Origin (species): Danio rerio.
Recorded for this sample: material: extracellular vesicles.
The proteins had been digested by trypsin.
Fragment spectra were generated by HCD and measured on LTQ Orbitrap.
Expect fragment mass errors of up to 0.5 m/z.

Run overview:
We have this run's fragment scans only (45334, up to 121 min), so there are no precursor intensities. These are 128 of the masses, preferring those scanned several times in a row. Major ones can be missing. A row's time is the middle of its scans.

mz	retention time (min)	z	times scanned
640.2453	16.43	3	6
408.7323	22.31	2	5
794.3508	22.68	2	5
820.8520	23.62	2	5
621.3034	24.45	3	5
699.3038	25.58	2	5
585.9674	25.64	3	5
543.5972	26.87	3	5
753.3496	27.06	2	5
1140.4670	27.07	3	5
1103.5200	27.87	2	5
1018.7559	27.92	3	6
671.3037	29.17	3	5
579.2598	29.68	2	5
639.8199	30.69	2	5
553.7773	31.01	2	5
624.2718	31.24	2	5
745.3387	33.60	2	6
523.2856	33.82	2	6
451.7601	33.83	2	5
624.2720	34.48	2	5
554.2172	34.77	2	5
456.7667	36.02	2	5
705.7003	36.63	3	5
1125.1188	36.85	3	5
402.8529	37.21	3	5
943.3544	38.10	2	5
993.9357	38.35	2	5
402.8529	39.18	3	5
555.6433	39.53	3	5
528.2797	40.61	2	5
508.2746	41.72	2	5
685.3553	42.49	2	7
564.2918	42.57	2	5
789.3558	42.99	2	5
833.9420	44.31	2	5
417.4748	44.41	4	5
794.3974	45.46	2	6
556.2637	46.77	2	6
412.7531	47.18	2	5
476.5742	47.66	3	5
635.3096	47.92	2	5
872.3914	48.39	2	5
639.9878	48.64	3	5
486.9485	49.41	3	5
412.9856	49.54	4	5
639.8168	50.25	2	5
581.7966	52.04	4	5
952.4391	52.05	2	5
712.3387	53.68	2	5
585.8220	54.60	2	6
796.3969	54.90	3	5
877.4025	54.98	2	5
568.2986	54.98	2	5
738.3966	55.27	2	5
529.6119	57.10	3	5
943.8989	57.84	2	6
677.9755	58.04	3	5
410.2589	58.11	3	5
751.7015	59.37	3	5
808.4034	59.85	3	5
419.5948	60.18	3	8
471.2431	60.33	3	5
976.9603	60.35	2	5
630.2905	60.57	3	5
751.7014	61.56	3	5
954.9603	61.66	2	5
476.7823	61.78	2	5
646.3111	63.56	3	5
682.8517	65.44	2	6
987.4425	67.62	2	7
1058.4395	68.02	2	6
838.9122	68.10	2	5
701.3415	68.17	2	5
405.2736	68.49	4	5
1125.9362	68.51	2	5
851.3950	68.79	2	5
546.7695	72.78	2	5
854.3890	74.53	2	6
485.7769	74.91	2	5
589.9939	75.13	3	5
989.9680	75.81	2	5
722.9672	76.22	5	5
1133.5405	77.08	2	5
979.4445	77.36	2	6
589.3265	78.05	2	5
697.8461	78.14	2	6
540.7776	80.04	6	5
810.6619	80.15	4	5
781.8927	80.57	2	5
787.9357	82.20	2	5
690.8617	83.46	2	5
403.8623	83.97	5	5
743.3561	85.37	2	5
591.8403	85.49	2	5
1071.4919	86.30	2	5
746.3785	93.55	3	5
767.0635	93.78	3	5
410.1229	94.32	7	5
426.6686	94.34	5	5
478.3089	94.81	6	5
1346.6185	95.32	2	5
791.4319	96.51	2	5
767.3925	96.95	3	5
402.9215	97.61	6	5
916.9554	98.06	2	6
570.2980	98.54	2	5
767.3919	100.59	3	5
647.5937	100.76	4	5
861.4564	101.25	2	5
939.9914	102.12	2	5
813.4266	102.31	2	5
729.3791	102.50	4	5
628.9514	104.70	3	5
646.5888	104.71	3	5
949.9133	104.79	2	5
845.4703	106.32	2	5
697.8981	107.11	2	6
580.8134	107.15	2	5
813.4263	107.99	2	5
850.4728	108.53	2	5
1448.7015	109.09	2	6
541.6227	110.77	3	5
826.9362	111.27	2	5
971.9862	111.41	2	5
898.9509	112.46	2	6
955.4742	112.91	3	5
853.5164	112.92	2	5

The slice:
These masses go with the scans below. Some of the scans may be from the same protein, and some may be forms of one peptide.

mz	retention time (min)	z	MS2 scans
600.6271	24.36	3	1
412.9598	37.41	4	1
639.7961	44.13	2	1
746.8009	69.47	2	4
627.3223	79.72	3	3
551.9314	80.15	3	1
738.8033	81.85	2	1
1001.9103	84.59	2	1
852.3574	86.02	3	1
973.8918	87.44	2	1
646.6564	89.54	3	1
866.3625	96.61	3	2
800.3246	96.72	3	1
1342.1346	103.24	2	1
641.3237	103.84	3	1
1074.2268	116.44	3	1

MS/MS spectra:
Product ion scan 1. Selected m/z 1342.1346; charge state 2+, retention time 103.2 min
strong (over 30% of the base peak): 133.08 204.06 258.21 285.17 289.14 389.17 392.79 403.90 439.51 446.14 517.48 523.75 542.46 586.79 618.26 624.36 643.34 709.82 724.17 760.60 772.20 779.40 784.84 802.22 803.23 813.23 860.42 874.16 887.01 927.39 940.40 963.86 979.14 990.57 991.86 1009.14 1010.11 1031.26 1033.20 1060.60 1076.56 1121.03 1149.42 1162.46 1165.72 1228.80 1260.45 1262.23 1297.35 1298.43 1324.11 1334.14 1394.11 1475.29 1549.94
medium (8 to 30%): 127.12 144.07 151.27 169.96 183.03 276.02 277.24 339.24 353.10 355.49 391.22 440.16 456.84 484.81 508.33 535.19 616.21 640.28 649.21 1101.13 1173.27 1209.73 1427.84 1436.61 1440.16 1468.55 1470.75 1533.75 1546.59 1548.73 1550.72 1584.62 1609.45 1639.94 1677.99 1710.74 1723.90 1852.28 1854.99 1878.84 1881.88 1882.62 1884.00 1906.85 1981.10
Sequence: VEC(cam)GAWVGFEHSTFNGQQFILEK
P(correct): 0.99
From: Crystallin, beta A1b (cryba1b, Q6DGY4)
Fragment annotation: y2 at 276.02, b3 or y3 at 389.17, b4 at 446.14, y5 at 649.21, b7 at 802.22, y9 at 1076.56, y13 at 1548.73, y14 at 1677.99, a17 at 1878.84, y16 at 1881.88, b17 at 1906.85, y17 at 1981.10

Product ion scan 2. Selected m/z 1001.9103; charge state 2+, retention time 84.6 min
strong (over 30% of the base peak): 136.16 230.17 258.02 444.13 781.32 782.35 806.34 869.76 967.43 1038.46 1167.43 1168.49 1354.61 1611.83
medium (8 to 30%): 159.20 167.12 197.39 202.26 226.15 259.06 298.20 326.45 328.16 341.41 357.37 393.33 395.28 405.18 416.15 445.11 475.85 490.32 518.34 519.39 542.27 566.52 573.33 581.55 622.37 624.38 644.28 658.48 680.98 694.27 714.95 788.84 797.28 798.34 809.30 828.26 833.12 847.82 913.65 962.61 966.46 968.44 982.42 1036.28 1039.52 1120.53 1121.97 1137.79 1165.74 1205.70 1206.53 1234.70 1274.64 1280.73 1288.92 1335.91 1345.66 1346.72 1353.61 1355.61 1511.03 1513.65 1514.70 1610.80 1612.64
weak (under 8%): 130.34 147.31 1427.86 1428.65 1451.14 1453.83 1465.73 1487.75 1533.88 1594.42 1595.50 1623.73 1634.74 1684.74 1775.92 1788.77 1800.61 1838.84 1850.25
Sequence: (cam)-GDYPC(cam)WEAWSGNNAYR
P(correct): 0.65
Not ruled out: GD(cam)YPC(cam)WEAWSGNNAYR (prob. 0.05)
The fragments leave the site open.
From: Crystallin, beta A1b (cryba1b, Q6DGY4), if the peptide is right
Fragment annotation, taking the likeliest candidate: imm. Y at 136.16, imm. W at 159.20, b2 at 230.17, b4 at 490.32, y6 at 694.27, y7 at 781.32, y7 isotope at 782.35, y13 2+ at 806.34, y8 at 967.43, y8 isotope at 968.44, b8 at 1036.28, y9 at 1038.46, y9 isotope at 1039.52, y10 at 1167.43, y10 isotope at 1168.49, y11 at 1353.61, y12 at 1513.65, y12 isotope at 1514.70, b13 at 1594.42, b13 isotope at 1595.50, y13 at 1610.80, a15 at 1800.61

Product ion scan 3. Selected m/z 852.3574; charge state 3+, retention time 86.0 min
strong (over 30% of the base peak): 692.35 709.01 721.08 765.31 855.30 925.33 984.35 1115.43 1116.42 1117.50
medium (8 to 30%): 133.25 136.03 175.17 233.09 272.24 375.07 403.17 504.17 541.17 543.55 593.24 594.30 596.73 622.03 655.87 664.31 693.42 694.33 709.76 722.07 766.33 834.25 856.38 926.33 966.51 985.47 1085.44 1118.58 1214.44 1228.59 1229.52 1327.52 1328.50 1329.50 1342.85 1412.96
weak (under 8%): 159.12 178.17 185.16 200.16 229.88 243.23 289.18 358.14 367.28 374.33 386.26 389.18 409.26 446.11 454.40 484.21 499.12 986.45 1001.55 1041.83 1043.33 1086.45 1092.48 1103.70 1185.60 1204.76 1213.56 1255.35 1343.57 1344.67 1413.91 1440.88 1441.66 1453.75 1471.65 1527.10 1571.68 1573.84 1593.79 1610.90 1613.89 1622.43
Sequence: RC(cam)EFTAC(cam)C(cam)QNIMEYGMETVR
P(correct): 0.99
From: Crystallin, beta A1b (cryba1b, Q6DGY4)
Fragment annotation: imm. Y at 136.03, b2 2+ at 159.12, y1 at 175.17, a2 at 289.18, y3-NH3 at 358.14, b3 at 446.11, y4 at 504.17, b4 at 593.24, b10 2+ at 664.31, y6 at 692.35, b11 2+ at 721.08, b6 at 765.31, b6 isotope at 766.33, y7 at 855.30, y7 isotope at 856.38, b7 at 925.33, b7 isotope at 926.33, y8-H2O at 966.51, y8 at 984.35, y8 isotope at 985.47, b8 at 1085.44, b8 isotope at 1086.45, y9 at 1115.43, y9 isotope at 1116.42, b9 at 1213.56, y10 at 1228.59, y10 isotope at 1229.52, b10 at 1327.52, b10 isotope at 1328.50, b12 at 1571.68

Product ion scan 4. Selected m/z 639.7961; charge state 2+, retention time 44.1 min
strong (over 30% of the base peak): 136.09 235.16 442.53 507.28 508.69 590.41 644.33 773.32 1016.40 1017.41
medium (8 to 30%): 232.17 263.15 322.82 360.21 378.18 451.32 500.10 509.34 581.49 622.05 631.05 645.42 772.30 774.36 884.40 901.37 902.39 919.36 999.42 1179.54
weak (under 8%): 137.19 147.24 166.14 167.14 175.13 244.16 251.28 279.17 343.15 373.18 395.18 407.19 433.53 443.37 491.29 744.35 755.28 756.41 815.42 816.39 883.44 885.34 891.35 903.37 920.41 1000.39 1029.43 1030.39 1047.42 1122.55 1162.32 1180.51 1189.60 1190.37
Sequence: VYDQEHFQGR
P(correct): 0.99
From: Crystallin, beta A1b (cryba1b, Q6DGY4)
Fragment annotation: imm. Y at 136.09, y1 at 175.13, y2 at 232.17, a2 at 235.16, b2 at 263.15, y5 2+ at 322.82, y3-NH3 at 343.15, y3 or b3-H2O at 360.21, b3 at 378.18, y7 2+ or b7-H2O 2+ at 451.32, y4 at 507.28, y8 2+ at 508.69, y9-H2O 2+ at 581.49, y9 2+ at 590.41, prec-H2O 2+ at 631.05, y5 at 644.33, y5 isotope at 645.42, a6 at 744.35, b6 at 772.30, y6 at 773.32, y6 isotope at 774.36, y7-H2O at 883.44, y7-NH3 at 884.40, y7-NH3 isotope at 885.34, y7 or b7-H2O at 901.37, b7 at 919.36, b7 isotope at 920.41, y8-NH3 at 999.42, y8-NH3 isotope at 1000.39, y8 at 1016.40, y8 isotope at 1017.41, b8-H2O at 1029.43, b8 at 1047.42, y9 at 1179.54, y9 isotope at 1180.51

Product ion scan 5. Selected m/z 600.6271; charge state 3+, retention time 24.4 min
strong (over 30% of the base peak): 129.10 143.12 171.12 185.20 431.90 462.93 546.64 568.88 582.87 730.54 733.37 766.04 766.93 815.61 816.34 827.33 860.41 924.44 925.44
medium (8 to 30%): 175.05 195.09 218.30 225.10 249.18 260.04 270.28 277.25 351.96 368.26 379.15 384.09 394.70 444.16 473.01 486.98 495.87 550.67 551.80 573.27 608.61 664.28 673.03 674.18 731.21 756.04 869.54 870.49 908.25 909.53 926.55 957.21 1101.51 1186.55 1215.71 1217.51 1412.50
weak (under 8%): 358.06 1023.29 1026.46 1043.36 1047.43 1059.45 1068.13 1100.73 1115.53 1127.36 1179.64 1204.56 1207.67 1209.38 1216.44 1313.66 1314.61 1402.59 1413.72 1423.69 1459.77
Sequence: AVVADEDGSSPEKAPEAK
P(correct): 0.99
From: Uncharacterized protein trdn isoform X1 (trdn, A0AB32TCM8)
Fragment annotation: y1-H2O at 129.10, a2 at 143.12, b2 at 171.12, y2 at 218.30, b3 at 270.28, b8 2+ at 379.15, y4 at 444.16, y11 2+ at 550.67, y12 2+ at 608.61, y13 2+ at 673.03, y14 2+ at 730.54, y15 2+ at 766.04, y16 2+ at 815.61, b17 2+ at 827.33, y8 at 869.54, y10-NH3 at 1026.46, y10 at 1043.36, y11 at 1100.73, y12 at 1215.71, y14 at 1459.77

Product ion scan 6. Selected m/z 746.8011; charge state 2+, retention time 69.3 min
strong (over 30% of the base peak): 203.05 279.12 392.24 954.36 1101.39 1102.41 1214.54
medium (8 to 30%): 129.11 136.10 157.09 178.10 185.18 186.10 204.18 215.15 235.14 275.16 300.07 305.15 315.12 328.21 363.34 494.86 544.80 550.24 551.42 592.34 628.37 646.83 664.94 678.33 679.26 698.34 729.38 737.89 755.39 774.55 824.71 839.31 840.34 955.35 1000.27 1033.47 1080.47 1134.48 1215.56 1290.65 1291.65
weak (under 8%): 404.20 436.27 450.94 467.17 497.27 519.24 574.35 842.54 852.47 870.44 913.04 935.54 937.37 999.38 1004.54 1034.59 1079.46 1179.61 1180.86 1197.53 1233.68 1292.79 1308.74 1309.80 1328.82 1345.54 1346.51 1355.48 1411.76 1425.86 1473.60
Sequence: M(ox)MLFDC(cam)ENMTGK
P(correct): 0.75
Not ruled out: MM(ox)LFDC(cam)ENMTGK (prob. 0.20)
The fragments leave the site open.
From: Crystallin, beta A1b (cryba1b, Q6DGY4)
Fragment annotation, taking the likeliest candidate: y1-H2O at 129.11, b2 at 279.12, y3 at 305.15, b3 at 392.24, y4 at 436.27, y5 at 550.24, y9 2+ at 551.42, y6 at 679.26, prec-H2O 2+ at 737.89, y7 at 839.31, y7 isotope at 840.34, y8-NH3 at 937.37, y8 at 954.36, y8 isotope at 955.35, y9 at 1101.39, y9 isotope at 1102.41, y10-NH3 at 1197.53, y10 at 1214.54, y10 isotope at 1215.56, y11 at 1345.54, b11 at 1346.51

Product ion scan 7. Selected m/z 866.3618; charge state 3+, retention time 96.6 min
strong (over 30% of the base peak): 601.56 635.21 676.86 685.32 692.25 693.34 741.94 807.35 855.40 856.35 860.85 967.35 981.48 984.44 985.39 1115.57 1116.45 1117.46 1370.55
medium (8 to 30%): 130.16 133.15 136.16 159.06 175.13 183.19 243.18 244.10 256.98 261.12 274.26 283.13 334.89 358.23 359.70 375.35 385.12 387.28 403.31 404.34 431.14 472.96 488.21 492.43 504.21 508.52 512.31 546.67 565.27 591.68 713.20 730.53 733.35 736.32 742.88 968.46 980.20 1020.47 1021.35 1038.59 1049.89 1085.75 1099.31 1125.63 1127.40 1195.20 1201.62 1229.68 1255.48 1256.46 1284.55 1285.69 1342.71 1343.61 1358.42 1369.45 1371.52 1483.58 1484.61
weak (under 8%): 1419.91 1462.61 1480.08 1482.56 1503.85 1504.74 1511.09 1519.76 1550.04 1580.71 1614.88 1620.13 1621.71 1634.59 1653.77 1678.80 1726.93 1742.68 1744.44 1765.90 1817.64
Sequence: (ac)-RC(cam)EFTAC(cam)C(cam)QNIMEYGMETVR
P(correct): 0.45
From: Crystallin, beta A1b (cryba1b, Q6DGY4), if the peptide is right
Fragment annotation: imm. Y at 136.16, y1 at 175.13, y2 at 274.26, y3-NH3 at 358.23, y3 at 375.35, b6 2+ at 404.34, b3 at 488.21, y4 at 504.21, b4 at 635.21, b10 2+ at 685.32, y6 at 692.25, y6 isotope at 693.34, b5 at 736.32, b11 2+ at 741.94, b6 or b12 2+ at 807.35, y7 at 855.40, y7 isotope at 856.35, b7 at 967.35, b7 isotope at 968.46, y8 at 984.44, b16-H2O 2+ at 1038.59, y9 at 1115.57, b8 at 1127.40, b9 at 1255.48, b9 isotope at 1256.46, y11 at 1342.71, y11 isotope at 1343.61, b10 at 1369.45, b11 at 1482.56, b13 at 1742.68

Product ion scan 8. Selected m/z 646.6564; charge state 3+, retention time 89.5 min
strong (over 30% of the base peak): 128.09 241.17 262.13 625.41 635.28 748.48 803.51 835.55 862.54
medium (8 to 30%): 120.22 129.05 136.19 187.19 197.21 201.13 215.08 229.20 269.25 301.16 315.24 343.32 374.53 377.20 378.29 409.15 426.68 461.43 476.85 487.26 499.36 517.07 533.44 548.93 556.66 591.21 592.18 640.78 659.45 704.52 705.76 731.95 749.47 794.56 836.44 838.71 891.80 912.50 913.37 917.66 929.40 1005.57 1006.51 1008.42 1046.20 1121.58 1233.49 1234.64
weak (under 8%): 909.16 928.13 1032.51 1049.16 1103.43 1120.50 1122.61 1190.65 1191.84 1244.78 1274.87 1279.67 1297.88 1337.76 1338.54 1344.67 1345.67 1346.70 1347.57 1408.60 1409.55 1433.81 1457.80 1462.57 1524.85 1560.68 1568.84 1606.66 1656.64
Sequence: (ac)-LISFRPIYSAM(ox)HSDSR
P(correct): 0.85
From: Crystallin, beta A1b (cryba1b, Q6DGY4)
Fragment annotation: imm. F at 120.22, a1 at 128.09, imm. Y at 136.19, a2 at 241.17, y2 at 262.13, b2 at 269.25, y5 2+ at 301.16, y3 at 377.20, b8 2+ at 517.07, b5 at 659.45, y6 at 748.48, y6 isotope at 749.47, y14 2+ at 835.55, y15 2+ at 891.80, b8 at 1032.51, b10 at 1190.65, y11 at 1279.67, b11 at 1337.76, b12-NH3 at 1457.80

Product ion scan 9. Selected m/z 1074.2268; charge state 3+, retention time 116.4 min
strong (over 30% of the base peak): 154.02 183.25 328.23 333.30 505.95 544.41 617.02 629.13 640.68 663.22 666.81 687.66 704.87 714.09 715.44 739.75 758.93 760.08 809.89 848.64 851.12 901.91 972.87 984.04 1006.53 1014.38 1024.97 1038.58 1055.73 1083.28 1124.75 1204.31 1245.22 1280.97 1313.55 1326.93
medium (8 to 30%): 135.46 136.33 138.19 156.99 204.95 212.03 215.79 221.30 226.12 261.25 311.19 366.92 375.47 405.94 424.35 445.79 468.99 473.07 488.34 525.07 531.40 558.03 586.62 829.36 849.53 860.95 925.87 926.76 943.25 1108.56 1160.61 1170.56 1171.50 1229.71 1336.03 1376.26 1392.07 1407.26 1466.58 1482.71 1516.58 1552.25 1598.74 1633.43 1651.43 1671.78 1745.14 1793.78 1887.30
Sequence: none found

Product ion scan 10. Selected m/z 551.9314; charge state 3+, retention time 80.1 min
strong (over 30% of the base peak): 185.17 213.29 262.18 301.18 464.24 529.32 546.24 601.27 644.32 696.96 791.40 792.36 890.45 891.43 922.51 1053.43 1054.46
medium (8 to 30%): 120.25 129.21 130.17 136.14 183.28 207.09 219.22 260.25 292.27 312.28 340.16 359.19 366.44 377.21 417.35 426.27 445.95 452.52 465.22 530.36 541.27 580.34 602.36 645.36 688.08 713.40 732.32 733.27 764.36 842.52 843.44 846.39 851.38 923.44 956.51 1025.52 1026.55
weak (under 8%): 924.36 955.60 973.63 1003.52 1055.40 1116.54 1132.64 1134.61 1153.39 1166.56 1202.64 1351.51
Against scan 8, the neutral mass is about 284.17 Da lighter. Recurring here: scan 8's y2 and y3. Moved by the same mass: scan 8's y6 to 464.24 (y4 here).
Sequence: SFRPIYSAMHSDSR
P(correct): 0.99
From: Crystallin, beta A1b (cryba1b, Q6DGY4)
Fragment annotation: imm. Y at 136.14, a2 at 207.09, y2 at 262.18, b5 2+ or y5 2+ at 301.18, y3-H2O at 359.19, y3 at 377.21, b7-H2O 2+ at 417.35, b7 2+ at 426.27, y8 2+ at 445.95, y4 at 464.24, y4 isotope at 465.22, prec-H2O 3+ at 546.24, y5 at 601.27, y5 isotope at 602.36, b12-H2O 2+ at 688.08, b12 2+ at 696.96, y6 at 732.32, b6 at 764.36, b7 at 851.38, y8 at 890.45, y8 isotope at 891.43, b8 at 922.51, b8 isotope at 923.44, y9 at 1053.43, y9 isotope at 1054.46, y10 at 1166.56

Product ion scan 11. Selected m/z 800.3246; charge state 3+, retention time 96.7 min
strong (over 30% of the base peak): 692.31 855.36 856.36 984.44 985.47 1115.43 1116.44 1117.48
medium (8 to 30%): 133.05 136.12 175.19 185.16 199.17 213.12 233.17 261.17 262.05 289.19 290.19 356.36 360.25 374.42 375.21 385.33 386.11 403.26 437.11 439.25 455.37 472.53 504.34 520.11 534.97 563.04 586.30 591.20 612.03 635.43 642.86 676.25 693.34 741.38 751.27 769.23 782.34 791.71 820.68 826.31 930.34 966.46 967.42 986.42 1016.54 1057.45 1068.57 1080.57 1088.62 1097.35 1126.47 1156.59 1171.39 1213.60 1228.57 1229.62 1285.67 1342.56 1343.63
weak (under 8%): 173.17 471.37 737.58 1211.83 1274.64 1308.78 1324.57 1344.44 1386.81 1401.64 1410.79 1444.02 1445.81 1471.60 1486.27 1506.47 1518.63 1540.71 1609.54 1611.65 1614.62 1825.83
Relative to scan 3, the neutral mass is about 156.10 Da lighter. The peaks in common include that scan's y1, y4, y6, y7, y8, y9 and y10. Moved by the same mass: scan 3's b3 to 290.19 (b2 here), b4 to 437.11 (b3 here), b7 to 769.23 (b6 here), b9 to 1057.45 (b8 here), b10 to 1171.39 (b9 here).
Sequence: C(cam)EFTAC(cam)C(cam)QNIMEYGMETVR
P(correct): 0.99
From: Crystallin, beta A1b (cryba1b, Q6DGY4)
Fragment annotation: a1 at 133.05, imm. Y at 136.12, y1 at 175.19, b2 at 290.19, y3 at 375.21, b3 at 437.11, y4 at 504.34, b9 2+ at 586.30, b5-H2O at 591.20, y5 at 635.43, b10 2+ at 642.86, y6 at 692.31, y6 isotope at 693.34, b6-H2O at 751.27, b6 at 769.23, y7 at 855.36, y7 isotope at 856.36, y8-H2O at 966.46, y8 at 984.44, y8 isotope at 985.47, b8 at 1057.45, y9 at 1115.43, b9 at 1171.39, y10 at 1228.57, y10 isotope at 1229.62, y11-H2O at 1324.57, y11 at 1342.56, y11 isotope at 1343.63

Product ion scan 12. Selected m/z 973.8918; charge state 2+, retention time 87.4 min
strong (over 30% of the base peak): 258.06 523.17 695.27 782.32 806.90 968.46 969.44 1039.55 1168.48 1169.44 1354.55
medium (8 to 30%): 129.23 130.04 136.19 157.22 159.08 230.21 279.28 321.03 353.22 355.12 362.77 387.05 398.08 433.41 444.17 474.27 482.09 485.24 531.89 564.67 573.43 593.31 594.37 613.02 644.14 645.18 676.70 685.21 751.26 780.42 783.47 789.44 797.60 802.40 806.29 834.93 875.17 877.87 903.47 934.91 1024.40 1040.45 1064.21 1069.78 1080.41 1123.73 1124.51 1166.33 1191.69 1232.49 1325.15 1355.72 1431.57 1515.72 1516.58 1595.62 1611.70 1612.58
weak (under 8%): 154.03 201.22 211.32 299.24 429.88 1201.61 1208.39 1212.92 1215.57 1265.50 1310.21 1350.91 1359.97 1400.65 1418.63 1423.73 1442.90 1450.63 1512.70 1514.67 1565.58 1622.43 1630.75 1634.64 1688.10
Sequence: GDYPC(cam)WEAWSGN(deam)NAYR
P(correct): 0.95
From: Crystallin, beta A1b (cryba1b, Q6DGY4)
Fragment annotation: imm. Y at 136.19, imm. W at 159.08, y4 at 523.17, b5 at 593.31, y6 at 695.27, a6 at 751.26, y7 at 782.32, y7 isotope at 783.47, y13 2+ at 806.29, y8 at 968.46, y8 isotope at 969.44, y9 at 1039.55, y9 isotope at 1040.45, y10 at 1168.48, y10 isotope at 1169.44, y11 at 1354.55, y11 isotope at 1355.72, y12 at 1514.67, y13 at 1611.70, y13 isotope at 1612.58

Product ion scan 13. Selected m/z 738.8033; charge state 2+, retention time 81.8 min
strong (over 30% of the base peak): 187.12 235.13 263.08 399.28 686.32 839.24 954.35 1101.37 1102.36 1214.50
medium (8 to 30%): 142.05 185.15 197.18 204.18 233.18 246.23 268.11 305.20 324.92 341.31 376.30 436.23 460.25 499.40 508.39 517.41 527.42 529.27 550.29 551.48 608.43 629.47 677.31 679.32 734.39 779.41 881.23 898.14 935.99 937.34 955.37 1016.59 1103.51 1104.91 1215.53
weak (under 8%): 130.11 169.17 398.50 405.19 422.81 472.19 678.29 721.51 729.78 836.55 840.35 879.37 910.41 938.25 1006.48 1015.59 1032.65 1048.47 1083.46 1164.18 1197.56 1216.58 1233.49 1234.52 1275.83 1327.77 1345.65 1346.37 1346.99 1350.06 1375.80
Sequence: MMLFDC(cam)ENMTGK
P(correct): 0.99
From: Crystallin, beta A1b (cryba1b, Q6DGY4)
Fragment annotation: y1-NH3 at 130.11, y2-NH3 at 187.12, y2 at 204.18, a2 at 235.13, b2 at 263.08, y3 at 305.20, b3 at 376.30, y4 at 436.23, y5 at 550.29, y6 at 679.32, prec-H2O 2+ at 729.78, y7 at 839.24, y7 isotope at 840.35, y8-NH3 at 937.34, y8-NH3 isotope at 938.25, y8 at 954.35, y8 isotope at 955.37, y9-H2O at 1083.46, y9 at 1101.37, y9 isotope at 1102.36, y10-NH3 at 1197.56, y10 at 1214.50, y10 isotope at 1215.53, y11 at 1345.65

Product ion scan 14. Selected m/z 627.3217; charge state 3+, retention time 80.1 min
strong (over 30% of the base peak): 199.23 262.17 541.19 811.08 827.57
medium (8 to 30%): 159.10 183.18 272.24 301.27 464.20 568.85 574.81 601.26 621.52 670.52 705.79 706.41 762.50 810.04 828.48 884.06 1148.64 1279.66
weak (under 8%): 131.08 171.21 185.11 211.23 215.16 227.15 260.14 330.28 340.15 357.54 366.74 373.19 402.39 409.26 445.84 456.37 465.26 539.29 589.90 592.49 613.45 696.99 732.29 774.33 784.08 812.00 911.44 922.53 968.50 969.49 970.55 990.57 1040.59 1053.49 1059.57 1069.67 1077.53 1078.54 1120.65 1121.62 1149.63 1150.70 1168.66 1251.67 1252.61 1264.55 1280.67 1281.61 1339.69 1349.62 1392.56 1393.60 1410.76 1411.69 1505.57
Against scan 10, this peptide measures about 226.17 Da heavier. Shared peaks include that scan's y2, y4, y5, y6, y8 2+ and y9. Shifted by that mass, divided by the ion's charge: that scan's b6 to 990.57 (b8 here), b7 to 1077.53 (b9 here), b7 2+ to 539.29 (b9 2+ here), b8 to 1148.64 (b10 here), b12 2+ to 810.04 (b14 2+ here).
Sequence: LISFRPIYSAMHSDSR
P(correct): 0.99
From: Crystallin, beta A1b (cryba1b, Q6DGY4)
Fragment annotation: a2 at 199.23, b2 at 227.15, y2 at 262.17, y5 2+ at 301.27, y6 2+ at 366.74, y8 2+ at 445.84, y4 at 464.20, y4 isotope at 465.26, b9 2+ at 539.29, b10 2+ or y10-H2O 2+ at 574.81, y5 at 601.26, prec-H2O 3+ at 621.52, y6 at 732.29, y13 2+ at 784.08, b14 2+ at 810.04, y14 2+ or b7 at 827.57, y15 2+ at 884.06, b8 at 990.57, y9 at 1053.49, b9-H2O at 1059.57, b9 at 1077.53, b9 isotope at 1078.54, b10 at 1148.64, b10 isotope at 1149.63, b11 at 1279.66, b11 isotope at 1280.67

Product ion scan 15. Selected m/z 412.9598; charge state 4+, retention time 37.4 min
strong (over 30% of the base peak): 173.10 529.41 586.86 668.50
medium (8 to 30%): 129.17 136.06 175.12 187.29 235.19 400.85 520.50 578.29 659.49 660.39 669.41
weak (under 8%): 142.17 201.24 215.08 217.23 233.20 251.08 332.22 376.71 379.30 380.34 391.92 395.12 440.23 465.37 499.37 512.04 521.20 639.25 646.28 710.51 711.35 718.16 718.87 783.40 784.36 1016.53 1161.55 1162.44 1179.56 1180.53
Sequence: ITVYDQEHFQGRR
P(correct): 0.99
From: Crystallin, beta A1b (cryba1b, Q6DGY4)
Fragment annotation: imm. Y at 136.06, y1 at 175.12, a2 at 187.29, b2 at 215.08, y5 2+ at 332.22, y6 2+ at 400.85, y7 2+ at 465.37, y4-NH3 at 499.37, y8-H2O 2+ at 520.50, y8 2+ at 529.41, y9 2+ at 586.86, y5-NH3 at 646.28, y10-H2O 2+ or b11 2+ at 659.49, y10 2+ at 668.50, y11 2+ at 718.16

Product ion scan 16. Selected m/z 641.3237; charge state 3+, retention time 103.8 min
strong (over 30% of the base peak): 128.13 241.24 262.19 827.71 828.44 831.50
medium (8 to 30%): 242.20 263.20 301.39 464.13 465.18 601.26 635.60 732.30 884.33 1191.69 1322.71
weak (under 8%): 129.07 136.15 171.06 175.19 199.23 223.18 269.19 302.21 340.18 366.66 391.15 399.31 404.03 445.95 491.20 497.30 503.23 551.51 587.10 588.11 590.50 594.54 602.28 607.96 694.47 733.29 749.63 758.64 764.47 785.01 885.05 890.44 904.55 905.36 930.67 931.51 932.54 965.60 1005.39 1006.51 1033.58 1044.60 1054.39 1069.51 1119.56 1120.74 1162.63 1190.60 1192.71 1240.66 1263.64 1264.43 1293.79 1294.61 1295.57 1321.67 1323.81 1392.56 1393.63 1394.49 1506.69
Relative to scan 8, the neutral mass is about 16.00 Da lighter. The peaks in common include scan 8's b2, b10, y2 and y5 2+. Moved by the same mass, divided by the ion's charge: that scan's b11 to 1321.67, y6 to 732.30, y11 to 1263.64, y14 2+ to 827.71.
Sequence: (ac)-LISFRPIYSAMHSDSR
P(correct): 0.85
From: Crystallin, beta A1b (cryba1b, Q6DGY4)
Fragment annotation: a1 at 128.13, imm. Y at 136.15, y1 at 175.19, a2 at 241.24, y2 at 262.19, b2 at 269.19, y5 2+ at 301.39, y6 2+ at 366.66, y4 at 464.13, b4 at 503.23, y5 at 601.26, y5 isotope at 602.28, prec-H2O 3+ at 635.60, y6 at 732.30, y6 isotope at 733.29, y14 2+ at 827.71, y15 2+ at 884.33, y8 at 890.44, b9 at 1119.56, b10 at 1190.60, y11 at 1263.64, b11 at 1321.67

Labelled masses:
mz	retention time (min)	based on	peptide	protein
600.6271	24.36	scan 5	AVVADEDGSSPEKAPEAK	trdn
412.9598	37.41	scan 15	ITVYDQEHFQGRR	cryba1b
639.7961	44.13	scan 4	VYDQEHFQGR	cryba1b
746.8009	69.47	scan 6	M(ox)MLFDC(cam)ENMTGK (site uncertain)	cryba1b
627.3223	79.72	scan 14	LISFRPIYSAMHSDSR	cryba1b
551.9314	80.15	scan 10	SFRPIYSAMHSDSR	cryba1b
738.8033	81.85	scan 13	MMLFDC(cam)ENMTGK	cryba1b
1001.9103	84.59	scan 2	(cam)-GDYPC(cam)WEAWSGNNAYR (uncertain)	cryba1b, if the peptide is right
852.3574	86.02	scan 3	RC(cam)EFTAC(cam)C(cam)QNIMEYGMETVR	cryba1b
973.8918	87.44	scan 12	GDYPC(cam)WEAWSGN(deam)NAYR	cryba1b
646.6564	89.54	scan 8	(ac)-LISFRPIYSAM(ox)HSDSR	cryba1b
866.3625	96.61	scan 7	(ac)-RC(cam)EFTAC(cam)C(cam)QNIMEYGMETVR (only a guess)	cryba1b, if the peptide is right
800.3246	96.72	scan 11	C(cam)EFTAC(cam)C(cam)QNIMEYGMETVR	cryba1b
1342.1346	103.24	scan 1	VEC(cam)GAWVGFEHSTFNGQQFILEK	cryba1b
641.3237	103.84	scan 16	(ac)-LISFRPIYSAMHSDSR	cryba1b
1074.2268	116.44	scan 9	unassigned	-

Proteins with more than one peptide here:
- Scans 1, 3, 4, 6, 8, 10, 11, 12, 13, 14, 15 and 16: 9 peptides of Crystallin, beta A1b (cryba1b, Q6DGY4). These scans cover residues 16-47, 51-89 and 93-120 of its 198 residues. Scans 2 and 7 may belong here too.